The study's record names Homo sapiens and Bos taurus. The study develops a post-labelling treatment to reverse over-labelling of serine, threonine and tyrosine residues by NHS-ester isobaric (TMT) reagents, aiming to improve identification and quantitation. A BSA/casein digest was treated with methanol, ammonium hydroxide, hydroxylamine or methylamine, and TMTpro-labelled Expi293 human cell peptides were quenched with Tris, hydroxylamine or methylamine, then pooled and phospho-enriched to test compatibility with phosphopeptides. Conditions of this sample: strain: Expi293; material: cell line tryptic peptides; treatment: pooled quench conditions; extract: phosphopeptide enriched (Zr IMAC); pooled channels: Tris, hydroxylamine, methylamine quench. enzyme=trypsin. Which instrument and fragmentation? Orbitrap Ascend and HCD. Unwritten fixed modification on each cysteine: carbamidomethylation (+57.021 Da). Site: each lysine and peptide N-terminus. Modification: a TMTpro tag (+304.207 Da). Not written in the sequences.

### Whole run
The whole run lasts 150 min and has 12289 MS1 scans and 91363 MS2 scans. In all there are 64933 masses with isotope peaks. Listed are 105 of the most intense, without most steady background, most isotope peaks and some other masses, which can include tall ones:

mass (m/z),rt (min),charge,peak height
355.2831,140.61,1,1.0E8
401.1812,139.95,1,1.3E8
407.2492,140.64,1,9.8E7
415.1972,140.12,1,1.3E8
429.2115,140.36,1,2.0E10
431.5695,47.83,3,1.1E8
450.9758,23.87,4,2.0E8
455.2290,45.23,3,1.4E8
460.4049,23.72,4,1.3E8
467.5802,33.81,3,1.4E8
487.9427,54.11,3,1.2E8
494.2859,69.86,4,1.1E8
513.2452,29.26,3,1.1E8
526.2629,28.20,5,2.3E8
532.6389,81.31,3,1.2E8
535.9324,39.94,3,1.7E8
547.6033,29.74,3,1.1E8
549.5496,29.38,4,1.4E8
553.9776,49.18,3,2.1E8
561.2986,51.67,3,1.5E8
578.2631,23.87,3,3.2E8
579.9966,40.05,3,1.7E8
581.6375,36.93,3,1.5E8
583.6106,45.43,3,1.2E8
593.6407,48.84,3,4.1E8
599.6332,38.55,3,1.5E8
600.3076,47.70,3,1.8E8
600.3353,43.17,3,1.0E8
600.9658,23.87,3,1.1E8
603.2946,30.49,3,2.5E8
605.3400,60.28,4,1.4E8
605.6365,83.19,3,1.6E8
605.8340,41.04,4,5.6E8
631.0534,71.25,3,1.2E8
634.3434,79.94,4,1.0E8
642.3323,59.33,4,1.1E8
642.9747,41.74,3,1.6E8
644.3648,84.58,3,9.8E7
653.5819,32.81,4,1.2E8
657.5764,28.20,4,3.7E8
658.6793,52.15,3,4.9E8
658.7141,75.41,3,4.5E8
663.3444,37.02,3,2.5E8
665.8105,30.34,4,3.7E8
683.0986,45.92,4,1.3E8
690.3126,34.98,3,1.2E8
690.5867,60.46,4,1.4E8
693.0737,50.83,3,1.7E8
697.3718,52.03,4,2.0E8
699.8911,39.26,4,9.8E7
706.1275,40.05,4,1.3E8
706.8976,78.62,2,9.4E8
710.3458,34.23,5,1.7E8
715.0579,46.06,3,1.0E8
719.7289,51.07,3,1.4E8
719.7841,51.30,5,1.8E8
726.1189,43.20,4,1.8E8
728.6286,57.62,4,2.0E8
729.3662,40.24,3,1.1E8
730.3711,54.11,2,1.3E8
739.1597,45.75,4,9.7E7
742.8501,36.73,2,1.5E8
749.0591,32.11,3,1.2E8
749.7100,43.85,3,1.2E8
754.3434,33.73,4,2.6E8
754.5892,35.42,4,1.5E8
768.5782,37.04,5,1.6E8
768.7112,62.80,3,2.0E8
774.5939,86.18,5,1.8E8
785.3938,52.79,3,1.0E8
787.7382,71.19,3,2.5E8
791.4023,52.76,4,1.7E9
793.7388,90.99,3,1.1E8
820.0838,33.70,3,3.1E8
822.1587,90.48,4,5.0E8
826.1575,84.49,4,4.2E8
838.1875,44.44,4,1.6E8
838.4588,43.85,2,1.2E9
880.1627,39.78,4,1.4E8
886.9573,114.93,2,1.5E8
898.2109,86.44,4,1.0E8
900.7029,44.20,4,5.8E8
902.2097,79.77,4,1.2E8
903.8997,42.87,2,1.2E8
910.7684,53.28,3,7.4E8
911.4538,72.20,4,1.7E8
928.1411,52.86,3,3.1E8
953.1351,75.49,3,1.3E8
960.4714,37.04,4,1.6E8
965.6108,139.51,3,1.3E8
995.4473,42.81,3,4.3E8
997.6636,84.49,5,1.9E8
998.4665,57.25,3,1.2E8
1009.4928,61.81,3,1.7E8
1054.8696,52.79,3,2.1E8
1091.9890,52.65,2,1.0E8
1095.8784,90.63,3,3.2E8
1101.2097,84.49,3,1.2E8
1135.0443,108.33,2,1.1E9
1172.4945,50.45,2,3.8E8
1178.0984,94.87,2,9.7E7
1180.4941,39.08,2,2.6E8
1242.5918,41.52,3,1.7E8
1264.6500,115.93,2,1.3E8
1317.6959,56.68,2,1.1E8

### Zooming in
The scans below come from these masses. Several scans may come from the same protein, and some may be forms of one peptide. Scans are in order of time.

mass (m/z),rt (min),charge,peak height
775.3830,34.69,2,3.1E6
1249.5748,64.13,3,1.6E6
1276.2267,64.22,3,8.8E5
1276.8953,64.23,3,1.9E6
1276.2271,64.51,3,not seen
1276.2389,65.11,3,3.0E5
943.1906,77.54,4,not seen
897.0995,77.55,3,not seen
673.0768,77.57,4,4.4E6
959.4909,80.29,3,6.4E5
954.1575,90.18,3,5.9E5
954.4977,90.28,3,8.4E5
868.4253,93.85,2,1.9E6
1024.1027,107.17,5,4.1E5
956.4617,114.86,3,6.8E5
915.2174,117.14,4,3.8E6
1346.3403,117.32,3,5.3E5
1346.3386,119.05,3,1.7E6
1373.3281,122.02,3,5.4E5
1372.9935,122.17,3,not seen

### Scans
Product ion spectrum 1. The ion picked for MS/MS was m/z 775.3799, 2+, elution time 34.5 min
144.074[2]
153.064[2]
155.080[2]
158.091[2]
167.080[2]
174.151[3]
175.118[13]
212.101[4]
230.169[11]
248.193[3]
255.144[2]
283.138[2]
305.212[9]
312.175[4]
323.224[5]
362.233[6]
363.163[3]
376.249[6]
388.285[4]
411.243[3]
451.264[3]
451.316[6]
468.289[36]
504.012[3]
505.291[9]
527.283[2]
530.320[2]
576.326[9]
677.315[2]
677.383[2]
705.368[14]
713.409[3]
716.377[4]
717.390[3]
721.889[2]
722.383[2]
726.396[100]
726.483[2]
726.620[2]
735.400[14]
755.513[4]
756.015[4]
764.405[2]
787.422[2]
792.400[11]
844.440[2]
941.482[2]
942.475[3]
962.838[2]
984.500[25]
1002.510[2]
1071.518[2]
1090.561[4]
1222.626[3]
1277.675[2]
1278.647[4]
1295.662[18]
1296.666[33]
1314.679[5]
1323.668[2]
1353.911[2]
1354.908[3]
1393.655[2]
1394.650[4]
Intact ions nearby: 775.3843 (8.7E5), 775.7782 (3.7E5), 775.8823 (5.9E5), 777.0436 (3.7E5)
Possible peptides:
1. GPAGEAGAS[Phospho]PPVR (99%)
Source protein: Beta-2-syntrophin (SNTB2, Q13425)
Ion assignments: y1-NH3 at 158.091, y1 at 175.118, intact tag at 305.212, b1 at 362.233, y4-NH3 at 451.264, y4 at 468.289, b3 at 530.320, b5 at 716.377, prec-H3PO4++ at 726.396, b6 at 787.422, b7 at 844.440, b9-H3PO4 at 984.500, y12-H3PO4 at 1090.561, b12-H3PO4 at 1277.675

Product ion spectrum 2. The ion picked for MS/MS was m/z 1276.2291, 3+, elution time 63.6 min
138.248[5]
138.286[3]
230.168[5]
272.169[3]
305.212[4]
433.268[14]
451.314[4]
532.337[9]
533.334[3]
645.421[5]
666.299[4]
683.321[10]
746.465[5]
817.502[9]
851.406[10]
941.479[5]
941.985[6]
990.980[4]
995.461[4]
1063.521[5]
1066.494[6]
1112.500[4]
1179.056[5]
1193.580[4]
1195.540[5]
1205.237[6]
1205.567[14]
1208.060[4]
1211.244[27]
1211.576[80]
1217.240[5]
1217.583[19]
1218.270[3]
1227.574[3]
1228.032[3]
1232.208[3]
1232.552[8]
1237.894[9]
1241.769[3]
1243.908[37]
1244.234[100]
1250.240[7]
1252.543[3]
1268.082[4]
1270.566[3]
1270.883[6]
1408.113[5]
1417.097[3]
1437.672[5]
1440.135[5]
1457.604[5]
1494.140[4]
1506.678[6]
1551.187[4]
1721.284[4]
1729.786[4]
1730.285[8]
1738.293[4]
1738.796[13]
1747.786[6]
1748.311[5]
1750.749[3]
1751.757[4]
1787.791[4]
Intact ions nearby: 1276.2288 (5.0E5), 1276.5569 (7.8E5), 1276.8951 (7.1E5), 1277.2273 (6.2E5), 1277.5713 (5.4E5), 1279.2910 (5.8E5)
Possible peptides:
1. QVLTAPGS[Phospho]AGQPRSEDEDS[Phospho]LEEAGSPAPGPCPR (65%)
2. QVLTAPGSAGQPRS[Phospho]EDEDS[Phospho]LEEAGSPAPGPCPR (20%)
3. QVLTAPGS[Phospho]AGQPRS[Phospho]EDEDSLEEAGSPAPGPCPR (5%)
Too few site-determining ions to place the modification firmly.
Source protein: Kelch domain-containing protein 4 (KLHDC4, Q8TBB5)
Ion assignments for the leading candidate: y2 at 272.169, intact tag at 305.212, b1 at 433.268, b2 at 532.337, b3 at 645.421, y6-NH3 at 666.299, y6 at 683.321, b4 at 746.465, b5 at 817.502, y8 at 851.406, y10 at 995.461, y11 at 1066.494, y12 at 1195.540, y14 at 1437.672, y15-H3PO4 at 1506.678, y17-H3PO4 at 1750.749, y17-H3PO4 M+1 at 1751.757

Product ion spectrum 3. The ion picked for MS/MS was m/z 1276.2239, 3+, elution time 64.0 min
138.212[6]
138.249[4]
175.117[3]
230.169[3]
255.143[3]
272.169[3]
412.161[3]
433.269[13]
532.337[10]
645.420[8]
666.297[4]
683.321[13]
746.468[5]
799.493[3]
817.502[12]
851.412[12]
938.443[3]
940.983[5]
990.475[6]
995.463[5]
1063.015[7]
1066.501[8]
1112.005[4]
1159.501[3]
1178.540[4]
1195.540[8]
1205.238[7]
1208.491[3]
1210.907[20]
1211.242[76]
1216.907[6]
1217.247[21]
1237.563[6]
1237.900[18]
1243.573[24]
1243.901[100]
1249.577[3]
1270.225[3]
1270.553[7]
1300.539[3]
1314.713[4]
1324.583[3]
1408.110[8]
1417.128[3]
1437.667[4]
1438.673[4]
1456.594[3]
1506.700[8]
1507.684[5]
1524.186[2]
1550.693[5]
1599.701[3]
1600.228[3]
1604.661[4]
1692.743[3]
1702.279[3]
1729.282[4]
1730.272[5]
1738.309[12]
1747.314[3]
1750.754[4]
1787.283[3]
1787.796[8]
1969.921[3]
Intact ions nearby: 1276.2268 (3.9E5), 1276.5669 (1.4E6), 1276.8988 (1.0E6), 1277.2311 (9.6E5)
Possible peptides:
1. QVLTAPGSAGQPRS[Phospho]EDEDS[Phospho]LEEAGSPAPGPCPR (80%)
2. QVLTAPGS[Phospho]AGQPRSEDEDS[Phospho]LEEAGSPAPGPCPR (15%)
Too few site-determining ions to place the modification firmly.
Source protein: Kelch domain-containing protein 4 (KLHDC4, Q8TBB5)
Ion assignments for the leading candidate: y1 at 175.117, y2-NH3 at 255.143, y2 at 272.169, internal-PGPC at 412.161, b1 at 433.269, b2 at 532.337, b3 at 645.420, y6-NH3 at 666.297, y6 at 683.321, b4 at 746.468, b5-H2O at 799.493, b5 at 817.502, y8 at 851.412, y9 at 938.443, b16-H3PO4++ at 940.983, y10 at 995.463, b18-H3PO4++ at 1063.015, y11 at 1066.501, b18++ at 1112.005, y12 at 1195.540, prec-H3PO4+++ at 1243.573, prec-H3PO4+++ M+1 at 1243.901, prec-H2O+++ at 1270.225, prec-NH3+++ at 1270.553, y24-H3PO4++ at 1300.539, b11 at 1314.713, y13 at 1324.583, y14 at 1437.667, y14 M+1 at 1438.673, y28-H3PO4++ at 1456.594, y15-H3PO4 at 1506.700, y15 at 1604.661, y17-H3PO4 at 1750.754

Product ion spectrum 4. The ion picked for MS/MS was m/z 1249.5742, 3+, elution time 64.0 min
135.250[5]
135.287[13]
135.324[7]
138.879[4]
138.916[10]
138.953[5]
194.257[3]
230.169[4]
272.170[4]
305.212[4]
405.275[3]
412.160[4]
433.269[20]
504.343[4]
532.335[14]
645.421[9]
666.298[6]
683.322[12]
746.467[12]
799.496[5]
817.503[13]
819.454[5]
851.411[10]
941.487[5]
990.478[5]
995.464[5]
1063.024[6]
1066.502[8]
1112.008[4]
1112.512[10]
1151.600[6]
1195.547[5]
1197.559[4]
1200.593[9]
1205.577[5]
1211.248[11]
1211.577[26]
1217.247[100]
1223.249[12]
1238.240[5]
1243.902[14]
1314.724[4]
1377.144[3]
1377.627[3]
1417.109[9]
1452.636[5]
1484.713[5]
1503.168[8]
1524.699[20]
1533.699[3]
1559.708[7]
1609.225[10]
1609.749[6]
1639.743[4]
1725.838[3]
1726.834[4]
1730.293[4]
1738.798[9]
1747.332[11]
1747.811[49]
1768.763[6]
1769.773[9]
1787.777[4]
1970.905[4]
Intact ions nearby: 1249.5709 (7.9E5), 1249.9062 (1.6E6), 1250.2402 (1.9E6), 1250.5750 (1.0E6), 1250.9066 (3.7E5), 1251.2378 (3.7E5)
Possible peptides:
1. QVLTAPGSAGQPRS[Phospho]EDEDSLEEAGSPAPGPCPR (85%)
2. QVLTAPGS[Phospho]AGQPRSEDEDSLEEAGSPAPGPCPR (10%)
Too few site-determining ions to place the modification firmly.
Source protein: Kelch domain-containing protein 4 (KLHDC4, Q8TBB5)
Ion assignments for the leading candidate: y2 at 272.170, intact tag at 305.212, a1 at 405.275, internal-PGPC at 412.160, b1 at 433.269, a2 at 504.343, b2 at 532.335, b3 at 645.421, y6-NH3 at 666.298, y6 at 683.322, b4 at 746.467, b5-H2O at 799.496, b5 at 817.503, y8 at 851.411, y10 at 995.464, b18-H3PO4++ at 1063.024, y11 at 1066.502, b18++ at 1112.008, b18++ M+1 at 1112.512, y12 at 1195.547, prec-NH3+++ at 1243.902, b11 at 1314.724, y15 at 1524.699, y17 at 1768.763, y17 M+1 at 1769.773

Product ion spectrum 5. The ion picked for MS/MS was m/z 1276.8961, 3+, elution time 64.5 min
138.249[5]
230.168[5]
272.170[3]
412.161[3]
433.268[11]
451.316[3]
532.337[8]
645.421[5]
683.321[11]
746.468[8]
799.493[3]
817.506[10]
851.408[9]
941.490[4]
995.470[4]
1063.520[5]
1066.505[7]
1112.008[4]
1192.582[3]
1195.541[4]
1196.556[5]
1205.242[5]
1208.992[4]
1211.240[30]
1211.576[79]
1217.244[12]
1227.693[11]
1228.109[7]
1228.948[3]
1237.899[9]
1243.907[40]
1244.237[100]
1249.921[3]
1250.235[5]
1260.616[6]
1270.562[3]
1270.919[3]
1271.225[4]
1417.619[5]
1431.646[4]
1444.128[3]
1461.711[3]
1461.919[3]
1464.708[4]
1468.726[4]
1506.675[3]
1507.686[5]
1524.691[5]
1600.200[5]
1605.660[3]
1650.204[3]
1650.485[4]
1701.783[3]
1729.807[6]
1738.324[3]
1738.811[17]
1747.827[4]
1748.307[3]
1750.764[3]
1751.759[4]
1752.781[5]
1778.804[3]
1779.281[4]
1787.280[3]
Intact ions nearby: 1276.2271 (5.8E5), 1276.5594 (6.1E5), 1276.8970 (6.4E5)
Possible peptides:
1. QVLTAPGS[Phospho]AGQPRSEDEDS[Phospho]LEEAGSPAPGPCPR as its M+2 isotope (65%)
2. QVLTAPGS[Phospho]AGQPRS[Phospho]EDEDSLEEAGSPAPGPCPR as its M+2 isotope (15%)
3. QVLTAPGSAGQPRS[Phospho]EDEDS[Phospho]LEEAGSPAPGPCPR as its M+2 isotope (10%)
Too few site-determining ions to place the modification firmly.
Source protein: Kelch domain-containing protein 4 (KLHDC4, Q8TBB5)
Ion assignments for the leading candidate: y2 at 272.170, b1 at 433.268, b2 at 532.337, b3 at 645.421, y6 at 683.321, b4 at 746.468, b5-H2O at 799.493, b5 at 817.506, y8 at 851.408, y10 at 995.470, y11 at 1066.505, b18++ at 1112.008, b9-NH3 at 1192.582, y12 at 1195.541, prec-NH3+++ at 1270.562, y15-H3PO4 at 1506.675, y15-H3PO4 M+1 at 1507.686, y17-H3PO4 at 1750.764, y17-H3PO4 M+1 at 1751.759

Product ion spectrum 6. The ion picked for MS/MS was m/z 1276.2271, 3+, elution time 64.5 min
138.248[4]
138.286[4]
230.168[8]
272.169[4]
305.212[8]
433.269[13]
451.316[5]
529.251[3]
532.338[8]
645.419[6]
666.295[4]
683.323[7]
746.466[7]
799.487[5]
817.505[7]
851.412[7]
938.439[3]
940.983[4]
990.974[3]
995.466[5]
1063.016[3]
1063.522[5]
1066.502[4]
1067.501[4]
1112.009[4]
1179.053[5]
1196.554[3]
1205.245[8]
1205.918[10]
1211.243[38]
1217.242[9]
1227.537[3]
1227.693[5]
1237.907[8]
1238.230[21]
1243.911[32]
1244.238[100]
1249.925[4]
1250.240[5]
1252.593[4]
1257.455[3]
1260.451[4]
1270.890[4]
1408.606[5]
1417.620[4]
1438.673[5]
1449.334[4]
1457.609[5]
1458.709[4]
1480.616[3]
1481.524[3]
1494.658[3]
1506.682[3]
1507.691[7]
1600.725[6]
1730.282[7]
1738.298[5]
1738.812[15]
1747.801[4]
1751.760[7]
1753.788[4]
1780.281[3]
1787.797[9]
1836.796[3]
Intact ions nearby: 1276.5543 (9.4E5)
Against scan 4, the neutral mass is about 79.96 Da heavier. Recurring here: scan 4's b4, b5, b18++, y2, y6, y8, y10 and y11.
Possible peptides:
1. QVLTAPGS[Phospho]AGQPRSEDEDS[Phospho]LEEAGSPAPGPCPR (65%)
2. QVLTAPGSAGQPRS[Phospho]EDEDS[Phospho]LEEAGSPAPGPCPR (20%)
Too few site-determining ions to place the modification firmly.
Source protein: Kelch domain-containing protein 4 (KLHDC4, Q8TBB5)
Ion assignments for the leading candidate: y2 at 272.169, intact tag at 305.212, b1 at 433.269, y4 at 529.251, b2 at 532.338, b3 at 645.419, y6-NH3 at 666.295, y6 at 683.323, b4 at 746.466, b5-H2O at 799.487, b5 at 817.505, y8 at 851.412, y9 at 938.439, b16-H3PO4++ at 940.983, y10 at 995.466, b18-H3PO4++ at 1063.016, b18-H3PO4++ M+1 at 1063.522, y11 at 1066.502, y11 M+1 at 1067.501, b18++ at 1112.009, y15-H3PO4 at 1506.682, b29-H3PO4++ at 1600.725

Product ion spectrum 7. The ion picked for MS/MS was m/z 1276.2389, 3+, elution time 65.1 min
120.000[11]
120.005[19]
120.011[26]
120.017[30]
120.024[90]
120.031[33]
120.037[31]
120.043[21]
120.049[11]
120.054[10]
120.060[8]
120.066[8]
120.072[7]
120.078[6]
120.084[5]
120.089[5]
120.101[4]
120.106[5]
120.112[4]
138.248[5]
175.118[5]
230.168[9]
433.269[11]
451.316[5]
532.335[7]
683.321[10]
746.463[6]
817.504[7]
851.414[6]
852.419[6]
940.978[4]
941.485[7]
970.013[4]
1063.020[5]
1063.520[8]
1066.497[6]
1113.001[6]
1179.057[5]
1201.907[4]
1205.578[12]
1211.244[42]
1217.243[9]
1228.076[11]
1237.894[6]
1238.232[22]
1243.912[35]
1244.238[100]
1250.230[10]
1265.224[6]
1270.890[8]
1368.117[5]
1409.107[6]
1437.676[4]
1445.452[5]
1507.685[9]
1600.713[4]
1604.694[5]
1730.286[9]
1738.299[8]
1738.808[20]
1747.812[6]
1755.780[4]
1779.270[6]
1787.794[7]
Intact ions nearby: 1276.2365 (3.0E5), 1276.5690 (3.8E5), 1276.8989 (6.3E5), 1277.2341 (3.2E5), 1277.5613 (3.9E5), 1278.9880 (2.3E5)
Compared with scan 4, this peptide measures about 79.99 Da heavier. Recurring here: that scan's b1, b2, b4, b5, y6, y8 and y11. Shifted by that mass: that scan's y15 to 1604.694.
Possible peptides:
1. QVLTAPGS[Phospho]AGQPRSEDEDS[Phospho]LEEAGSPAPGPCPR (70%)
2. QVLTAPGSAGQPRS[Phospho]EDEDS[Phospho]LEEAGSPAPGPCPR (10%)
3. another sequence or form (20%)
Too few site-determining ions to place the modification firmly.
Source protein: Kelch domain-containing protein 4 (KLHDC4, Q8TBB5), if the peptide is right
Ion assignments for the leading candidate: y1 at 175.118, b1 at 433.269, b2 at 532.335, y6 at 683.321, b4 at 746.463, b5 at 817.504, y8 at 851.414, y8 M+1 at 852.419, b16-H3PO4++ at 940.978, b16-H3PO4++ M+1 at 941.485, b18-H3PO4++ at 1063.020, b18-H3PO4++ M+1 at 1063.520, y11 at 1066.497, y14 at 1437.676, b29-H3PO4++ at 1600.713, y15 at 1604.694

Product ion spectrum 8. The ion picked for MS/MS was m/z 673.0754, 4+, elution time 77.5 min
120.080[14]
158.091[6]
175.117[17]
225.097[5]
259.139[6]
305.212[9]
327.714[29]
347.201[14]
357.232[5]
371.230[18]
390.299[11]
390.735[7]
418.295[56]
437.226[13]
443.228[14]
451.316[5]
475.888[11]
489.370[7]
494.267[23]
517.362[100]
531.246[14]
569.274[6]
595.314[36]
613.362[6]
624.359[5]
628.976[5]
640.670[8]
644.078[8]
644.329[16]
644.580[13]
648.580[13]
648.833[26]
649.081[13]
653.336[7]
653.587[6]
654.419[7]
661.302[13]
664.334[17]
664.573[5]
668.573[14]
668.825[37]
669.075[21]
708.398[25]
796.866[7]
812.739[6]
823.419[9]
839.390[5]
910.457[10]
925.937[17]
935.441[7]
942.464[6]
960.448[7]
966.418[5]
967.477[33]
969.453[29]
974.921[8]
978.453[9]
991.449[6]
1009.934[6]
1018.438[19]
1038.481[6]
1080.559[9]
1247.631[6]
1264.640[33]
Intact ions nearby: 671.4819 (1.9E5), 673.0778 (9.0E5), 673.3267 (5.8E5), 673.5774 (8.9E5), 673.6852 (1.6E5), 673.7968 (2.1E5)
Possible peptides:
1. LVHSGSGCRS[Phospho]PSLGSDLTFATR (85%)
2. LVHSGS[Phospho]GCRSPSLGSDLTFATR (10%)
Too few site-determining ions to place the modification firmly.
Source protein: Beta-2-syntrophin (SNTB2, Q13425)
Ion assignments for the leading candidate: Imm-F at 120.080, y1-NH3 at 158.091, y1 at 175.117, internal-HS at 225.097, y2-NH3 at 259.139, intact tag at 305.212, b3++ at 327.714, y3 at 347.201, b4++ at 371.230, a1 at 390.299, b5-H2O++ at 390.735, b1 at 418.295, b10+++ at 475.888, a2 at 489.370, y4 at 494.267, b2 at 517.362, y5 at 595.314, prec-H3PO4++++ at 648.580, prec-H3PO4++++ M+1 at 648.833, prec-H3PO4++++ M+2 at 649.081, b3 at 654.419, b16+++ at 661.302, b10-H3PO4++ at 664.334, prec-H2O++++ at 668.573, prec-NH3++++ at 668.825, prec-NH3++++ M+1 at 669.075, y6 at 708.398, y7 at 823.419, y8 at 910.457, y18-H3PO4++ at 925.937, b16-H3PO4++ at 942.464, y18-NH3++ at 966.418, y9 at 967.477, y19-H3PO4++ at 969.453, y18++ at 974.921, b16++ at 991.449, y19-NH3++ at 1009.934, y19++ at 1018.438, y10 at 1080.559, y12 at 1264.640

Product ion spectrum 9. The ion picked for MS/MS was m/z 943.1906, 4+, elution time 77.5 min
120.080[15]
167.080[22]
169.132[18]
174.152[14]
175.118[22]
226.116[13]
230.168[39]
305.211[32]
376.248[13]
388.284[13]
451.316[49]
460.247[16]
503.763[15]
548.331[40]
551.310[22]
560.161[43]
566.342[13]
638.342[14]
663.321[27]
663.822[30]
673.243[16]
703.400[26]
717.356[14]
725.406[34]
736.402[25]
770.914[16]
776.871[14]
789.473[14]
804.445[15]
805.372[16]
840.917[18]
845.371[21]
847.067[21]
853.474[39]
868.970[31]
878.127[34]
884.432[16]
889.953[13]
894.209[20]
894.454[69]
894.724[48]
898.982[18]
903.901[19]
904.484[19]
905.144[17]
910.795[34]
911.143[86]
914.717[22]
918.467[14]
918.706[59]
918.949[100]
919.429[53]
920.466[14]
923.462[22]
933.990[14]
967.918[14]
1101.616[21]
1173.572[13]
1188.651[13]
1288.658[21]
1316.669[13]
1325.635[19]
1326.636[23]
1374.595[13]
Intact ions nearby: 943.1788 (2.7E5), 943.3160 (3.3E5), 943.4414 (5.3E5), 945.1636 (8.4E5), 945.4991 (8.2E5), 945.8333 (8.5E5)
Possible peptides:
1. SLGYHGSSYS[Phospho]PEGVEPVS[Phospho]PVSSPSLTHDK as its M+1 isotope (80%)
2. SLGYHGSS[Phospho]YSPEGVEPVS[Phospho]PVSSPSLTHDK as its M+1 isotope (15%)
Too few site-determining ions to place the modification firmly.
Source protein: Nuclear receptor corepressor 2 (NCOR2, Q9Y618)
Ion assignments for the leading candidate: intact tag at 305.211, y1 at 451.316, b6++ at 460.247, b7++ at 503.763, y2-H2O at 548.331, y7++ at 551.310, y2 at 566.342, y9++ at 638.342, b10-H3PO4++ at 663.321, b10-H3PO4++ M+1 at 663.822, y3 at 703.400, b4 at 725.406, y11++ at 736.402, y12-H3PO4++ at 770.914, y4 at 804.445, y14-H3PO4++ at 868.970, b15++ at 967.918, y7 at 1101.616, y19++ at 1173.572, y8 at 1188.651, b10-H3PO4 at 1325.635, b10-H3PO4 M+1 at 1326.636

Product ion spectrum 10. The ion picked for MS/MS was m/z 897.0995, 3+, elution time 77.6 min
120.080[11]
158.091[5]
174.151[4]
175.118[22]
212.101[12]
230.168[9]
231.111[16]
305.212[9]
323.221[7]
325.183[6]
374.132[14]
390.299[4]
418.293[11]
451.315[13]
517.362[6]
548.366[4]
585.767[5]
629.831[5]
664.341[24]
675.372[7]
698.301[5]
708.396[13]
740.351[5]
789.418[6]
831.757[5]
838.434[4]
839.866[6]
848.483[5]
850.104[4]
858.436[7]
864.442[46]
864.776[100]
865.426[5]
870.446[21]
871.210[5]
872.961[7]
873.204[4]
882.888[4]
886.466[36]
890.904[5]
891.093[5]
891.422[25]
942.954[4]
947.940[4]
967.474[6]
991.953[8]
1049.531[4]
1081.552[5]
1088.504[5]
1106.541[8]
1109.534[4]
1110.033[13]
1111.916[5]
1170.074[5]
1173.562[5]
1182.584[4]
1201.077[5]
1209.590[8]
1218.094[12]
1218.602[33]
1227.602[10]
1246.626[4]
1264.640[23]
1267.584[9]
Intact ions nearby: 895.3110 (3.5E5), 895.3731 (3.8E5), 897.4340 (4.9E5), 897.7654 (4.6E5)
Same neutral mass as scan 8, at another charge and at about the same time. The peaks in common include that scan's b1, b2, y1, y6, y9 and y12.
Possible peptides:
1. LVHSGSGCRS[Phospho]PSLGSDLTFATR (90%)
Source protein: Beta-2-syntrophin (SNTB2, Q13425)
Ion assignments: Imm-F at 120.080, y1-NH3 at 158.091, y1 at 175.118, intact tag at 305.212, a1 at 390.299, b1 at 418.293, b2 at 517.362, b9++ at 629.831, b10-H3PO4++ at 664.341, y6 at 708.396, prec-H3PO4+++ at 864.442, prec-H3PO4+++ M+1 at 864.776, prec-H2O+++ at 891.093, prec-NH3+++ at 891.422, y9 at 967.474, b18-H3PO4++ at 1049.531, y12-H2O at 1246.626, y12 at 1264.640

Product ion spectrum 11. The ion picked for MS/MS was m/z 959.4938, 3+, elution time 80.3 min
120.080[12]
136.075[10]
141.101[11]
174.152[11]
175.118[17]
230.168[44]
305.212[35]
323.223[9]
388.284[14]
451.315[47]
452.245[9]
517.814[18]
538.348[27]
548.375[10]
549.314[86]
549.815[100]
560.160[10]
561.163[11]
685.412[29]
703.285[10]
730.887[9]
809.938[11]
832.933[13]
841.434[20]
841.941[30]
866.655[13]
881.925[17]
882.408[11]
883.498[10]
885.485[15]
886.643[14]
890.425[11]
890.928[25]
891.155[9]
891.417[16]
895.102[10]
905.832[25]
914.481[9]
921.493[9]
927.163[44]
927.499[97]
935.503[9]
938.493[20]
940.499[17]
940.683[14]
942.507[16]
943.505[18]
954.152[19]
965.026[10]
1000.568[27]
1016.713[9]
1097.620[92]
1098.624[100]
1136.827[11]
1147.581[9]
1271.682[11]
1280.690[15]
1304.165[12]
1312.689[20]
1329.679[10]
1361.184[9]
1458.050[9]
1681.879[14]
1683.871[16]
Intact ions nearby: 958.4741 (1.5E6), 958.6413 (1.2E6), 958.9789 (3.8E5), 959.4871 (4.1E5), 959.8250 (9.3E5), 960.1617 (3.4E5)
Possible peptides:
1. M[Oxidation]GSKS[Phospho]PGNTSQPPAFFSK (65%)
2. M[Oxidation]GS[Phospho]KSPGNTSQPPAFFSK (10%)
3. M[Oxidation]GSKSPGNT[Phospho]SQPPAFFSK (5%)
4. another sequence or form (20%)
Too few site-determining ions to place the modification firmly.
Source protein: Nuclear receptor corepressor 2 (NCOR2, Q9Y618)
Ion assignments for the leading candidate: Imm-F at 120.080, intact tag at 305.212, y1 at 451.315, b1 at 452.245, y2 at 538.348, y7++ at 549.314, y7++ M+1 at 549.815, y3 at 685.412, y13-NH3++ at 832.933, y13++ at 841.434, y13++ M+1 at 841.941, b11++ at 890.425, b13-H3PO4++ at 938.493, y6 at 1000.568, y7 at 1097.620, y7 M+1 at 1098.624, y13 at 1681.879

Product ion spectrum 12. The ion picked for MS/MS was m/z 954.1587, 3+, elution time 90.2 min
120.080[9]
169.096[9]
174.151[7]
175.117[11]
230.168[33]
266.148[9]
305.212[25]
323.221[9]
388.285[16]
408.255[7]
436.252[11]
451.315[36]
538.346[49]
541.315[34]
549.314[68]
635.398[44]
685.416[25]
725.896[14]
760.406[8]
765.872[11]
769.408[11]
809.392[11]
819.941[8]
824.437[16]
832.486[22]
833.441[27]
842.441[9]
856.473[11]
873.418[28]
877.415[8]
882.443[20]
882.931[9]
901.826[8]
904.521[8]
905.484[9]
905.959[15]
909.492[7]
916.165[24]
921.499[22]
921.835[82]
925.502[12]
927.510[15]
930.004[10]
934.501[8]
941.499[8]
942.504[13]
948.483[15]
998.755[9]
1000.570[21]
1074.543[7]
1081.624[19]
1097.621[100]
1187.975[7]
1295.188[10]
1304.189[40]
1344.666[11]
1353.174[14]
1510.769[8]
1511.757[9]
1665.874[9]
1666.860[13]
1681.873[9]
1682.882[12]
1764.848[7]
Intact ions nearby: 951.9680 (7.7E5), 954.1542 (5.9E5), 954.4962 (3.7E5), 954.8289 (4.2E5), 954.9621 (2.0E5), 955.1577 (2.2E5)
Possible peptides:
1. MGSKS[Phospho]PGNTSQPPAFFSK (85%)
2. MGS[Phospho]KSPGNTSQPPAFFSK (10%)
Too few site-determining ions to place the modification firmly.
Source protein: Nuclear receptor corepressor 2 (NCOR2, Q9Y618)
Ion assignments for the leading candidate: Imm-F at 120.080, internal-PA at 169.096, internal-PPA at 266.148, intact tag at 305.212, a1 at 408.255, b1 at 436.252, y1 at 451.315, y2 at 538.346, b5-H3PO4++ at 541.315, y7++ at 549.314, y3 at 685.416, b9-H3PO4++ at 725.896, b9-H2O++ at 765.872, b10-H3PO4++ at 769.408, b10-H2O++ at 809.392, y4 at 832.486, b11-H3PO4++ at 833.441, b11-H2O++ at 873.418, prec-H3PO4+++ at 921.499, prec-NH3+++ at 948.483, y6 at 1000.570, b5-H3PO4 at 1081.624, y7 at 1097.621, y11-NH3 at 1510.769, b11-H3PO4 at 1665.874, y13 at 1681.873, y13 M+1 at 1682.882

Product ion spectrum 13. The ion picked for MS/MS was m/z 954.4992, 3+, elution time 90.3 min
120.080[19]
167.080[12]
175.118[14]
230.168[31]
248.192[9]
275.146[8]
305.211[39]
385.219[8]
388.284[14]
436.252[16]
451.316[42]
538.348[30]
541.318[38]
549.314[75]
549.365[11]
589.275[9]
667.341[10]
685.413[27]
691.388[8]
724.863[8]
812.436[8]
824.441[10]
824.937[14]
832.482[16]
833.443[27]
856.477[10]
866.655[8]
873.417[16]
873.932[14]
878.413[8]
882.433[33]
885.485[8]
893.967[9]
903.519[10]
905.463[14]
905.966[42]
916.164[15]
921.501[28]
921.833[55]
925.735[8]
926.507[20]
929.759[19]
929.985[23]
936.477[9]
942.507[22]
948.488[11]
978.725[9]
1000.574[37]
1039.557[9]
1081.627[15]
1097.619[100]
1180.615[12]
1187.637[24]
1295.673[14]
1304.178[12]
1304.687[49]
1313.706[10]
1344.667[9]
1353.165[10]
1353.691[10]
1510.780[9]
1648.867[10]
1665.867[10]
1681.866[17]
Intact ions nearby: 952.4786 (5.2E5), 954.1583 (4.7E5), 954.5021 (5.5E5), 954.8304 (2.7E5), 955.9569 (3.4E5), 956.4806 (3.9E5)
Possible peptides:
1. MGSKS[Phospho]PGNTSQPPAFFSK as its M+1 isotope (95%)
2. MGS[Phospho]KSPGNTSQPPAFFSK as its M+1 isotope (5%)
Too few site-determining ions to place the modification firmly.
Source protein: Nuclear receptor corepressor 2 (NCOR2, Q9Y618)
Ion assignments for the leading candidate: Imm-F at 120.080, intact tag at 305.211, b1 at 436.252, y1 at 451.316, y2 at 538.348, b5-H3PO4++ at 541.318, y7++ at 549.314, b7++ at 667.341, y3 at 685.413, y4 at 832.482, b11-H3PO4++ at 833.443, b11-H2O++ at 873.417, b11++ at 882.433, y5 at 903.519, prec-H3PO4+++ at 921.501, prec-H3PO4+++ M+1 at 921.833, prec-NH3+++ at 948.488, y6 at 1000.574, b5-H3PO4 at 1081.627, y7 at 1097.619, y9-NH3 at 1295.673, y11-NH3 at 1510.780, b11-H3PO4 at 1665.867, y13 at 1681.866

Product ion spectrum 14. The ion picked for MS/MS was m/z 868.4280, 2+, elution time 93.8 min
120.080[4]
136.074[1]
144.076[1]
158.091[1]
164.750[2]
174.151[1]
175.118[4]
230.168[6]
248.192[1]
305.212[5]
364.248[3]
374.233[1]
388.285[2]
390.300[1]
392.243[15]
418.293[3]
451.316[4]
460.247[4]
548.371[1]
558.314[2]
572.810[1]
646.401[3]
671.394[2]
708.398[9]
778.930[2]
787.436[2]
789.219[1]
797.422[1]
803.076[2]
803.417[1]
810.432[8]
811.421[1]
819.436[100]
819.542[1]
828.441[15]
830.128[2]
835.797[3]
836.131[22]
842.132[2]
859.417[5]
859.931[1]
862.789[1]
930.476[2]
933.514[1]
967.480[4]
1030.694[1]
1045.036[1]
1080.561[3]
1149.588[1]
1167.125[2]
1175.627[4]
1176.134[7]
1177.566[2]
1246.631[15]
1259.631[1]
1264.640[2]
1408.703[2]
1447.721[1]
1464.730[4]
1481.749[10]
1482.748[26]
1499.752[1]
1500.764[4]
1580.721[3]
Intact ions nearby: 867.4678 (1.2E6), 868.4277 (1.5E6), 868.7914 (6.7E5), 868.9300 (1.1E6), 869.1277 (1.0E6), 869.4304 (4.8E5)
Against scan 8, this peptide measures about 953.43 Da lighter. Shared peaks include scan 8's y1, y6, y9 and y10.
Possible peptides:
1. SPS[Phospho]LGSDLTFATR (80%)
2. S[Phospho]PSLGSDLTFATR (20%)
Too few site-determining ions to place the modification firmly.
Source protein: Beta-2-syntrophin (SNTB2, Q13425)
Ion assignments for the leading candidate: Imm-F at 120.080, y1-NH3 at 158.091, y1 at 175.118, intact tag at 305.212, a1 at 364.248, b1 at 392.243, b3-H3PO4 at 558.314, b4-H3PO4 at 671.394, y6 at 708.398, prec-H3PO4++ at 819.436, prec-H2O++ at 859.417, b7-H3PO4 at 930.476, y9 at 967.480, y10 at 1080.561, y11-H3PO4 at 1149.588, y12-H3PO4 at 1246.631

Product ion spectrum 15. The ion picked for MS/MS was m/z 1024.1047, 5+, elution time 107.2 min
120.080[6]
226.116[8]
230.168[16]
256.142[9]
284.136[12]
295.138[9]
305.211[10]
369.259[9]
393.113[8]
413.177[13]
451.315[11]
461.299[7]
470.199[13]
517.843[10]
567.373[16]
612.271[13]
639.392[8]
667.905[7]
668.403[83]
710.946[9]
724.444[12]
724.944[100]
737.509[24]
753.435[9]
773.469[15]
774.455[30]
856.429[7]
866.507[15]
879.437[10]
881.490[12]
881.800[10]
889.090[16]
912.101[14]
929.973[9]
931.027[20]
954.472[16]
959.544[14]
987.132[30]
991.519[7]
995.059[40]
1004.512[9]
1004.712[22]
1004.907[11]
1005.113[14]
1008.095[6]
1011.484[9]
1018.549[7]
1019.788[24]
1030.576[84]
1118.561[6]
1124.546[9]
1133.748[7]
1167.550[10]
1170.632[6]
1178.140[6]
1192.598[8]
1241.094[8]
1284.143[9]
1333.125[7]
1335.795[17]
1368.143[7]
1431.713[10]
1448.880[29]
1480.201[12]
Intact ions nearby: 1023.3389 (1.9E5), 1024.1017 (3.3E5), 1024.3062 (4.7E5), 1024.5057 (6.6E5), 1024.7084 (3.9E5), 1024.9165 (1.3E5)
Possible peptides:
1. KPSLVSDLPWEGAAPQS[Phospho]PSFSGSEDSGS[Phospho]PKHQNSTK (75%)
2. KPSLVSDLPWEGAAPQS[Phospho]PSFSGSEDS[Phospho]GSPKHQNSTK (15%)
3. KPSLVSDLPWEGAAPQS[Phospho]PSFSGS[Phospho]EDSGSPKHQNSTK (5%)
Too few site-determining ions to place the modification firmly.
Source protein: Beta-2-syntrophin (SNTB2, Q13425)
Ion assignments for the leading candidate: Imm-F at 120.080, internal-PQ at 226.116, internal-PW-CO at 256.142, internal-PW at 284.136, intact tag at 305.211, b1++ at 369.259, internal-PQS[Phospho] at 393.113, internal-PWE at 413.177, y1 at 451.315, b3++ at 461.299, internal-PWEG at 470.199, b4++ at 517.843, b5++ at 567.373, internal-PWEGAA at 612.271, y3 at 639.392, b7++ at 668.403, b8++ at 724.944, b1 at 737.509, y4 at 753.435, b9++ at 773.469, y8++ at 774.455, b10++ at 866.507, y5 at 881.490, y19+++ at 889.090, y11++ at 929.973, b11++ at 931.027, b12++ at 959.544, b13++ at 995.059, prec-H3PO4^5 at 1004.512, prec-H3PO4^5 M+1 at 1004.712, prec-H3PO4^5 M+2 at 1004.907, prec-H3PO4^5 M+3 at 1005.113, y6 at 1018.549, y22+++ at 1019.788, b14++ at 1030.576, y16-H3PO4++ at 1118.561, b5 at 1133.748, y16++ at 1167.550, y17++ at 1241.094, y19-H3PO4++ at 1284.143, y19++ at 1333.125, b7 at 1335.795, b8 at 1448.880, y22-H3PO4++ at 1480.201

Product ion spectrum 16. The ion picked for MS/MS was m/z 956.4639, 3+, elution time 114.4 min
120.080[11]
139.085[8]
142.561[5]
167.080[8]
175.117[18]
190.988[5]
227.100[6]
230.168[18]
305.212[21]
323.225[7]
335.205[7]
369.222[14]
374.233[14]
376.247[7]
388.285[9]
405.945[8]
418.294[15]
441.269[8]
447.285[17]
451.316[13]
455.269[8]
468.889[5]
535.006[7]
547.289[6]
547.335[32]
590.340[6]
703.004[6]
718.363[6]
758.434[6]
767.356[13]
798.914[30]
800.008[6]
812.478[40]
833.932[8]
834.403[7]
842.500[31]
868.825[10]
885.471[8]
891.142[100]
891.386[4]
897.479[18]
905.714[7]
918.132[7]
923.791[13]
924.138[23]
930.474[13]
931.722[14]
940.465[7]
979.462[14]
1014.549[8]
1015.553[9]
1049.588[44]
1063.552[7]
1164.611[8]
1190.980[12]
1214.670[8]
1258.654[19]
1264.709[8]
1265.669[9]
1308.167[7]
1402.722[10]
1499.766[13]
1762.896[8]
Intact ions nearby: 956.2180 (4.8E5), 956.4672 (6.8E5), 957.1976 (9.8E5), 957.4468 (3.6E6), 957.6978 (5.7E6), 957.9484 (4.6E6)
Possible peptides:
1. LEPVS[Phospho]PPS[Phospho]PPHTDPELELVPPR (99%)
Source protein: Nuclear receptor corepressor 2 (NCOR2, Q9Y618)
Ion assignments: y1 at 175.117, intact tag at 305.212, y3 at 369.222, b1 at 418.294, b2 at 547.335, y14++ at 798.914, b5-H3PO4 at 812.478, prec-H3PO4+++ at 923.791, y17-H3PO4++ at 930.474, y17++ at 979.462, y9 at 1049.588, y10 at 1164.611, y11 at 1265.669, y12 at 1402.722, y13 at 1499.766, y16-H3PO4 at 1762.896

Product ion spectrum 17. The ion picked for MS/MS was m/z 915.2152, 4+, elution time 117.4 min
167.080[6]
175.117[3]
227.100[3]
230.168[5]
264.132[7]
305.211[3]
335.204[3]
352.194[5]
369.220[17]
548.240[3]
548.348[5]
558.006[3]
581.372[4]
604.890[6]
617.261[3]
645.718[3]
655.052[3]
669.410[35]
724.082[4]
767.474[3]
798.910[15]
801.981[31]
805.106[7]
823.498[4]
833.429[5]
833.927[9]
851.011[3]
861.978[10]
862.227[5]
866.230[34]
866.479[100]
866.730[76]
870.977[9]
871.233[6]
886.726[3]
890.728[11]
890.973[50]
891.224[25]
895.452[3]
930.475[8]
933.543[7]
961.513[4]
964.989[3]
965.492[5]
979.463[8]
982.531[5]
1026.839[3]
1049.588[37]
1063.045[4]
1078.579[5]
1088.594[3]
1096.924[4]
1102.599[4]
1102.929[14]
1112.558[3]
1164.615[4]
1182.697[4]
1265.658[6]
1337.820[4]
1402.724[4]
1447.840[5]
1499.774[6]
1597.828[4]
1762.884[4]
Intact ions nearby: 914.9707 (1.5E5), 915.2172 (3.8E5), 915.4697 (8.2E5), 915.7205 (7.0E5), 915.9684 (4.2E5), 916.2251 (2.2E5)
Compared with scan 16, the neutral mass is about 790.46 Da heavier. Shared peaks include that scan's y3, y9, y10, y11, y12, y13, y14++ and y17++. Shifted by that mass: that scan's b2 to 1337.820 (b7 here).
Possible peptides:
1. SLTGKLEPVS[Phospho]PPS[Phospho]PPHTDPELELVPPR (99%)
Source protein: Nuclear receptor corepressor 2 (NCOR2, Q9Y618)
Ion assignments: y1 at 175.117, internal-EP at 227.100, intact tag at 305.211, y3-NH3 at 352.194, y3 at 369.220, internal-PPHTD at 548.240, b5++ at 548.348, y5 at 581.372, b6++ at 604.890, b7++ at 669.410, b9++ at 767.474, y14++ at 798.910, b10-H3PO4++ at 801.981, y7 at 823.498, y15-H3PO4++ at 833.429, y15-H3PO4++ M+1 at 833.927, prec-H3PO4++++ at 890.728, b11-NH3++ at 890.973, y17-H3PO4++ at 930.475, y17++ at 979.463, b13-H3PO4++ at 982.531, y9 at 1049.588, y10 at 1164.615, y11 at 1265.658, b7 at 1337.820, y12 at 1402.724, y13 at 1499.774, y16-H3PO4 at 1762.884

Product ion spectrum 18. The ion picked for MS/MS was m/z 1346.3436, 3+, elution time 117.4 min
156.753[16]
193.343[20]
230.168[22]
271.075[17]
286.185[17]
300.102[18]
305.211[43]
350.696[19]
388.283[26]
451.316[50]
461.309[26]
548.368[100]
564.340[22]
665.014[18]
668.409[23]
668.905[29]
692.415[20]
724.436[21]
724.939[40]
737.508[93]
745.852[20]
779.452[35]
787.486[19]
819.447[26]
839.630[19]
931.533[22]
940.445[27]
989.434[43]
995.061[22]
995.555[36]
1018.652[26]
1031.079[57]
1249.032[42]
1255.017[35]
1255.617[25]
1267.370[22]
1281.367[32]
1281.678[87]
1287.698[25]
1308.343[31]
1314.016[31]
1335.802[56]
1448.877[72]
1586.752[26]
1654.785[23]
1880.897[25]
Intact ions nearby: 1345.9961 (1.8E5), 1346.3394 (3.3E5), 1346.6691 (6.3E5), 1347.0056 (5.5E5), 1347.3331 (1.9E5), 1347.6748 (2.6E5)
Possible peptides:
1. KPSLVSDLPWEGAAPQS[Phospho]PSFSGSEDSGSPK (30%)
2. KPSLVSDLPWEGAAPQSPSFS[Phospho]GSEDSGSPK (20%)
3. KPSLVSDLPWEGAAPQSPSFSGS[Phospho]EDSGSPK (20%)
4. KPSLVSDLPWEGAAPQSPS[Phospho]FSGSEDSGSPK (15%)
Too few site-determining ions to place the modification firmly.
Source protein: Beta-2-syntrophin (SNTB2, Q13425)
Ion assignments for the leading candidate: intact tag at 305.211, y1 at 451.316, y2 at 548.368, b7++ at 668.409, b7++ M+1 at 668.905, y4 at 692.415, b8++ at 724.939, b1 at 737.508, y5 at 779.452, y16-H3PO4++ at 940.445, y16++ at 989.434, b13++ at 995.061, b13++ M+1 at 995.555, b7 at 1335.802, b8 at 1448.877, y14-H3PO4 at 1654.785

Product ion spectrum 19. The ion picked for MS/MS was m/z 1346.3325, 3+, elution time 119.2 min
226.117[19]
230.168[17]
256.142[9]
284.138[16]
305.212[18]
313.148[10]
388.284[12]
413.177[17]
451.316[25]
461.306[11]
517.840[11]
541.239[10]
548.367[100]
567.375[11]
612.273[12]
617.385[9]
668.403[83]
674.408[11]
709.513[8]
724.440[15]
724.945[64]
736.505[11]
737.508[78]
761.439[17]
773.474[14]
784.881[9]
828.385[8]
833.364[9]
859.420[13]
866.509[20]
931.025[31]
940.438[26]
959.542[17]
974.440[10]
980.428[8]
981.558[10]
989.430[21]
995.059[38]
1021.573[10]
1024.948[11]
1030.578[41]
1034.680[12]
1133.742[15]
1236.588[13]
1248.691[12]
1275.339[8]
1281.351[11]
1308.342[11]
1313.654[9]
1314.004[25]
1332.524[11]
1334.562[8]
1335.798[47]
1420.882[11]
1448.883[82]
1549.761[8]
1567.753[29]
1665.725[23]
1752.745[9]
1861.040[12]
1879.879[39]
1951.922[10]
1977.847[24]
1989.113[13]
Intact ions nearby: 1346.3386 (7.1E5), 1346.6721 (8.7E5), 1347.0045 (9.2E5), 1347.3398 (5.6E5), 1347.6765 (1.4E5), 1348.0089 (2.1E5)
Possible peptides:
1. KPSLVSDLPWEGAAPQSPSFSGSEDSGS[Phospho]PK (98%)
Source protein: Beta-2-syntrophin (SNTB2, Q13425)
Ion assignments: internal-PQ at 226.117, internal-PW-CO at 256.142, internal-PW at 284.138, intact tag at 305.212, internal-PQS at 313.148, internal-PWE at 413.177, y1 at 451.316, b4++ at 517.840, internal-PWEGA at 541.239, y2 at 548.367, b5++ at 567.375, internal-PWEGAA at 612.273, y3-H3PO4 at 617.385, b7++ at 668.403, y4-H3PO4 at 674.408, a1 at 709.513, b8++ at 724.945, b1 at 737.508, y5-H3PO4 at 761.439, b9++ at 773.474, y13++ at 833.364, y5 at 859.420, b10++ at 866.509, b11++ at 931.025, y16-H3PO4++ at 940.438, b12++ at 959.542, y6 at 974.440, y16-H2O++ at 980.428, y16++ at 989.430, b13++ at 995.059, b14-H2O++ at 1021.573, y17++ at 1024.948, b14++ at 1030.578, b4 at 1034.680, b5 at 1133.742, y10-H3PO4 at 1236.588, y10 at 1334.562, b7 at 1335.798, a8 at 1420.882, b8 at 1448.883, y13-H3PO4 at 1567.753, y13 at 1665.725, y14 at 1752.745, b11 at 1861.040, y16-H3PO4 at 1879.879, y16 at 1977.847, b13 at 1989.113

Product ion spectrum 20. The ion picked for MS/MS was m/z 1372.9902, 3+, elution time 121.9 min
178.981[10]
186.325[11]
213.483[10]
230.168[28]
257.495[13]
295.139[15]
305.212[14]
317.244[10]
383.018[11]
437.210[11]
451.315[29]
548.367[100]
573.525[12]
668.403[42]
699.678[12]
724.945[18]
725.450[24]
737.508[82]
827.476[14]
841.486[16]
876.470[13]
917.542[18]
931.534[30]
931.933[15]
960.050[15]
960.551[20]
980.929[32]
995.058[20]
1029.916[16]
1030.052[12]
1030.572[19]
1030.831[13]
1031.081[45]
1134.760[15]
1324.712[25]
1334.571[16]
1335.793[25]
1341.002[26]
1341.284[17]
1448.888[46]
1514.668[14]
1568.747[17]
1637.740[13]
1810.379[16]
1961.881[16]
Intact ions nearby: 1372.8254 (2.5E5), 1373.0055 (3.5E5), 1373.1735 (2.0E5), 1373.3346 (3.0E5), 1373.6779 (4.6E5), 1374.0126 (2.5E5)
Compared with scan 19, the neutral mass is about 79.97 Da heavier. Recurring here: scan 19's b7++, b8, b8++, b13++, b14++, y1, y2 and y10.
Possible peptides:
1. KPSLVSDLPWEGAAPQS[Phospho]PSFSGSEDSGS[Phospho]PK (55%)
2. KPSLVSDLPWEGAAPQSPS[Phospho]FSGSEDSGS[Phospho]PK (15%)
3. KPSLVSDLPWEGAAPQS[Phospho]PSFSGSEDS[Phospho]GSPK (10%)
4. another sequence or form (20%)
Too few site-determining ions to place the modification firmly.
Source protein: Beta-2-syntrophin (SNTB2, Q13425), if the peptide is right
Ion assignments for the leading candidate: intact tag at 305.212, y1 at 451.315, y2 at 548.367, b7++ at 668.403, b8++ at 724.945, b8++ M+1 at 725.450, b1 at 737.508, y6-H3PO4 at 876.470, b13++ at 995.058, b14++ at 1030.572, b14++ M+1 at 1031.081, y10 at 1334.571, b7 at 1335.793, b8 at 1448.888

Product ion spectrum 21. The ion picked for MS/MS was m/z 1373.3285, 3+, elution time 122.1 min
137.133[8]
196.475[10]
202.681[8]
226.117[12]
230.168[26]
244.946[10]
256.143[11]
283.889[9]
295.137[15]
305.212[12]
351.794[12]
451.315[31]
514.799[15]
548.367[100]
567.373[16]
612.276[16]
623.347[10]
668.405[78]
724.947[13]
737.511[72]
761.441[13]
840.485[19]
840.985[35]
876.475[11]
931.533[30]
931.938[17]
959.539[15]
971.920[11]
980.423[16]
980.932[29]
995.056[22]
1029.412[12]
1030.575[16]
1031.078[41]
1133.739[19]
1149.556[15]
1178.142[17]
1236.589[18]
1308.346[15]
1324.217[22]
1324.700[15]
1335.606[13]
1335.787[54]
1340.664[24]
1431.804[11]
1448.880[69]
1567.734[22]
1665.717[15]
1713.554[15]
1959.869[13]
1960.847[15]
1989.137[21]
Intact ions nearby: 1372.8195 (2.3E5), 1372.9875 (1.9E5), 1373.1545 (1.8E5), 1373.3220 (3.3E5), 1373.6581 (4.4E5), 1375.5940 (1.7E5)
Possible peptides:
1. KPSLVSDLPWEGAAPQS[Phospho]PSFSGSEDSGS[Phospho]PK as its M+1 isotope (75%)
2. KPSLVSDLPWEGAAPQS[Phospho]PSFSGSEDS[Phospho]GSPK as its M+1 isotope (10%)
Too few site-determining ions to place the modification firmly.
Source protein: Beta-2-syntrophin (SNTB2, Q13425)
Ion assignments for the leading candidate: internal-PQ at 226.117, intact tag at 305.212, y1 at 451.315, y2 at 548.367, b5++ at 567.373, b7++ at 668.405, b8++ at 724.947, b1 at 737.511, y5-H3PO4 at 761.441, y6-H3PO4 at 876.475, b12++ at 959.539, y16-H3PO4++ at 980.423, y16-H3PO4++ M+1 at 980.932, b13++ at 995.056, y16++ at 1029.412, b14++ at 1030.575, b14++ M+1 at 1031.078, b5 at 1133.739, y9-H3PO4 at 1149.556, y10-H3PO4 at 1236.589, b7 at 1335.787, b8 at 1448.880, y13-H3PO4 at 1567.734, y13 at 1665.717

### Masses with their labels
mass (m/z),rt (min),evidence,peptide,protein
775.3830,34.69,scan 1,GPAGEAGAS[Phospho]PPVR,SNTB2
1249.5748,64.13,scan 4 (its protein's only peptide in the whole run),QVLTAPGSAGQPRS[Phospho]EDEDSLEEAGSPAPGPCPR (site uncertain),KLHDC4 (rests on one peptide)
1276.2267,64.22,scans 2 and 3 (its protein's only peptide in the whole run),QVLTAPGSAGQPRS[Phospho]EDEDS[Phospho]LEEAGSPAPGPCPR (site uncertain),KLHDC4 (rests on one peptide)
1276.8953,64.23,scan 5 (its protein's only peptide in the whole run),QVLTAPGS[Phospho]AGQPRSEDEDS[Phospho]LEEAGSPAPGPCPR as its M+2 isotope (site uncertain),KLHDC4 (rests on one peptide)
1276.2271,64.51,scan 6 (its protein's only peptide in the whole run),QVLTAPGS[Phospho]AGQPRSEDEDS[Phospho]LEEAGSPAPGPCPR (site uncertain),KLHDC4 (rests on one peptide)
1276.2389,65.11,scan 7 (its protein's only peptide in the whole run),QVLTAPGS[Phospho]AGQPRSEDEDS[Phospho]LEEAGSPAPGPCPR (uncertain),"KLHDC4, if the peptide is right (rests on one peptide)"
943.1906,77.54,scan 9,SLGYHGSSYS[Phospho]PEGVEPVS[Phospho]PVSSPSLTHDK as its M+1 isotope (site uncertain),NCOR2
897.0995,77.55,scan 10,LVHSGSGCRS[Phospho]PSLGSDLTFATR,SNTB2
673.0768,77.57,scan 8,LVHSGSGCRS[Phospho]PSLGSDLTFATR (site uncertain),SNTB2
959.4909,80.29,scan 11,M[Oxidation]GSKS[Phospho]PGNTSQPPAFFSK (site uncertain),NCOR2
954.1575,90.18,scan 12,MGSKS[Phospho]PGNTSQPPAFFSK (site uncertain),NCOR2
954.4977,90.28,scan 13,MGSKS[Phospho]PGNTSQPPAFFSK as its M+1 isotope (site uncertain),NCOR2
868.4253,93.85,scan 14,SPS[Phospho]LGSDLTFATR (site uncertain),SNTB2
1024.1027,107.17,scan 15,KPSLVSDLPWEGAAPQS[Phospho]PSFSGSEDSGS[Phospho]PKHQNSTK (site uncertain),SNTB2
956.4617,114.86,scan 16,LEPVS[Phospho]PPS[Phospho]PPHTDPELELVPPR,NCOR2
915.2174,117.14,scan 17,SLTGKLEPVS[Phospho]PPS[Phospho]PPHTDPELELVPPR,NCOR2
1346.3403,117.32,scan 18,KPSLVSDLPWEGAAPQS[Phospho]PSFSGSEDSGSPK (site uncertain),SNTB2
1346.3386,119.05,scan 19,KPSLVSDLPWEGAAPQSPSFSGSEDSGS[Phospho]PK,SNTB2
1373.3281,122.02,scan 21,KPSLVSDLPWEGAAPQS[Phospho]PSFSGSEDSGS[Phospho]PK as its M+1 isotope (site uncertain),SNTB2
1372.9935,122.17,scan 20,KPSLVSDLPWEGAAPQS[Phospho]PSFSGSEDSGS[Phospho]PK (uncertain),"SNTB2, if the peptide is right"

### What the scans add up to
- Scans 1, 8, 10, 14, 15, 18, 19 and 21: 5 peptides of Beta-2-syntrophin (SNTB2, Q13425). These scans cover residues 102-114, 206-241 and 384-405 of its 540 residues. Scan 20 may belong here too.
- Scans 9, 11, 12, 13, 16 and 17: 4 peptides of Nuclear receptor corepressor 2 (NCOR2, Q9Y618). These scans cover residues 140-166, 2037-2065 and 2254-2271 of its 2514 residues.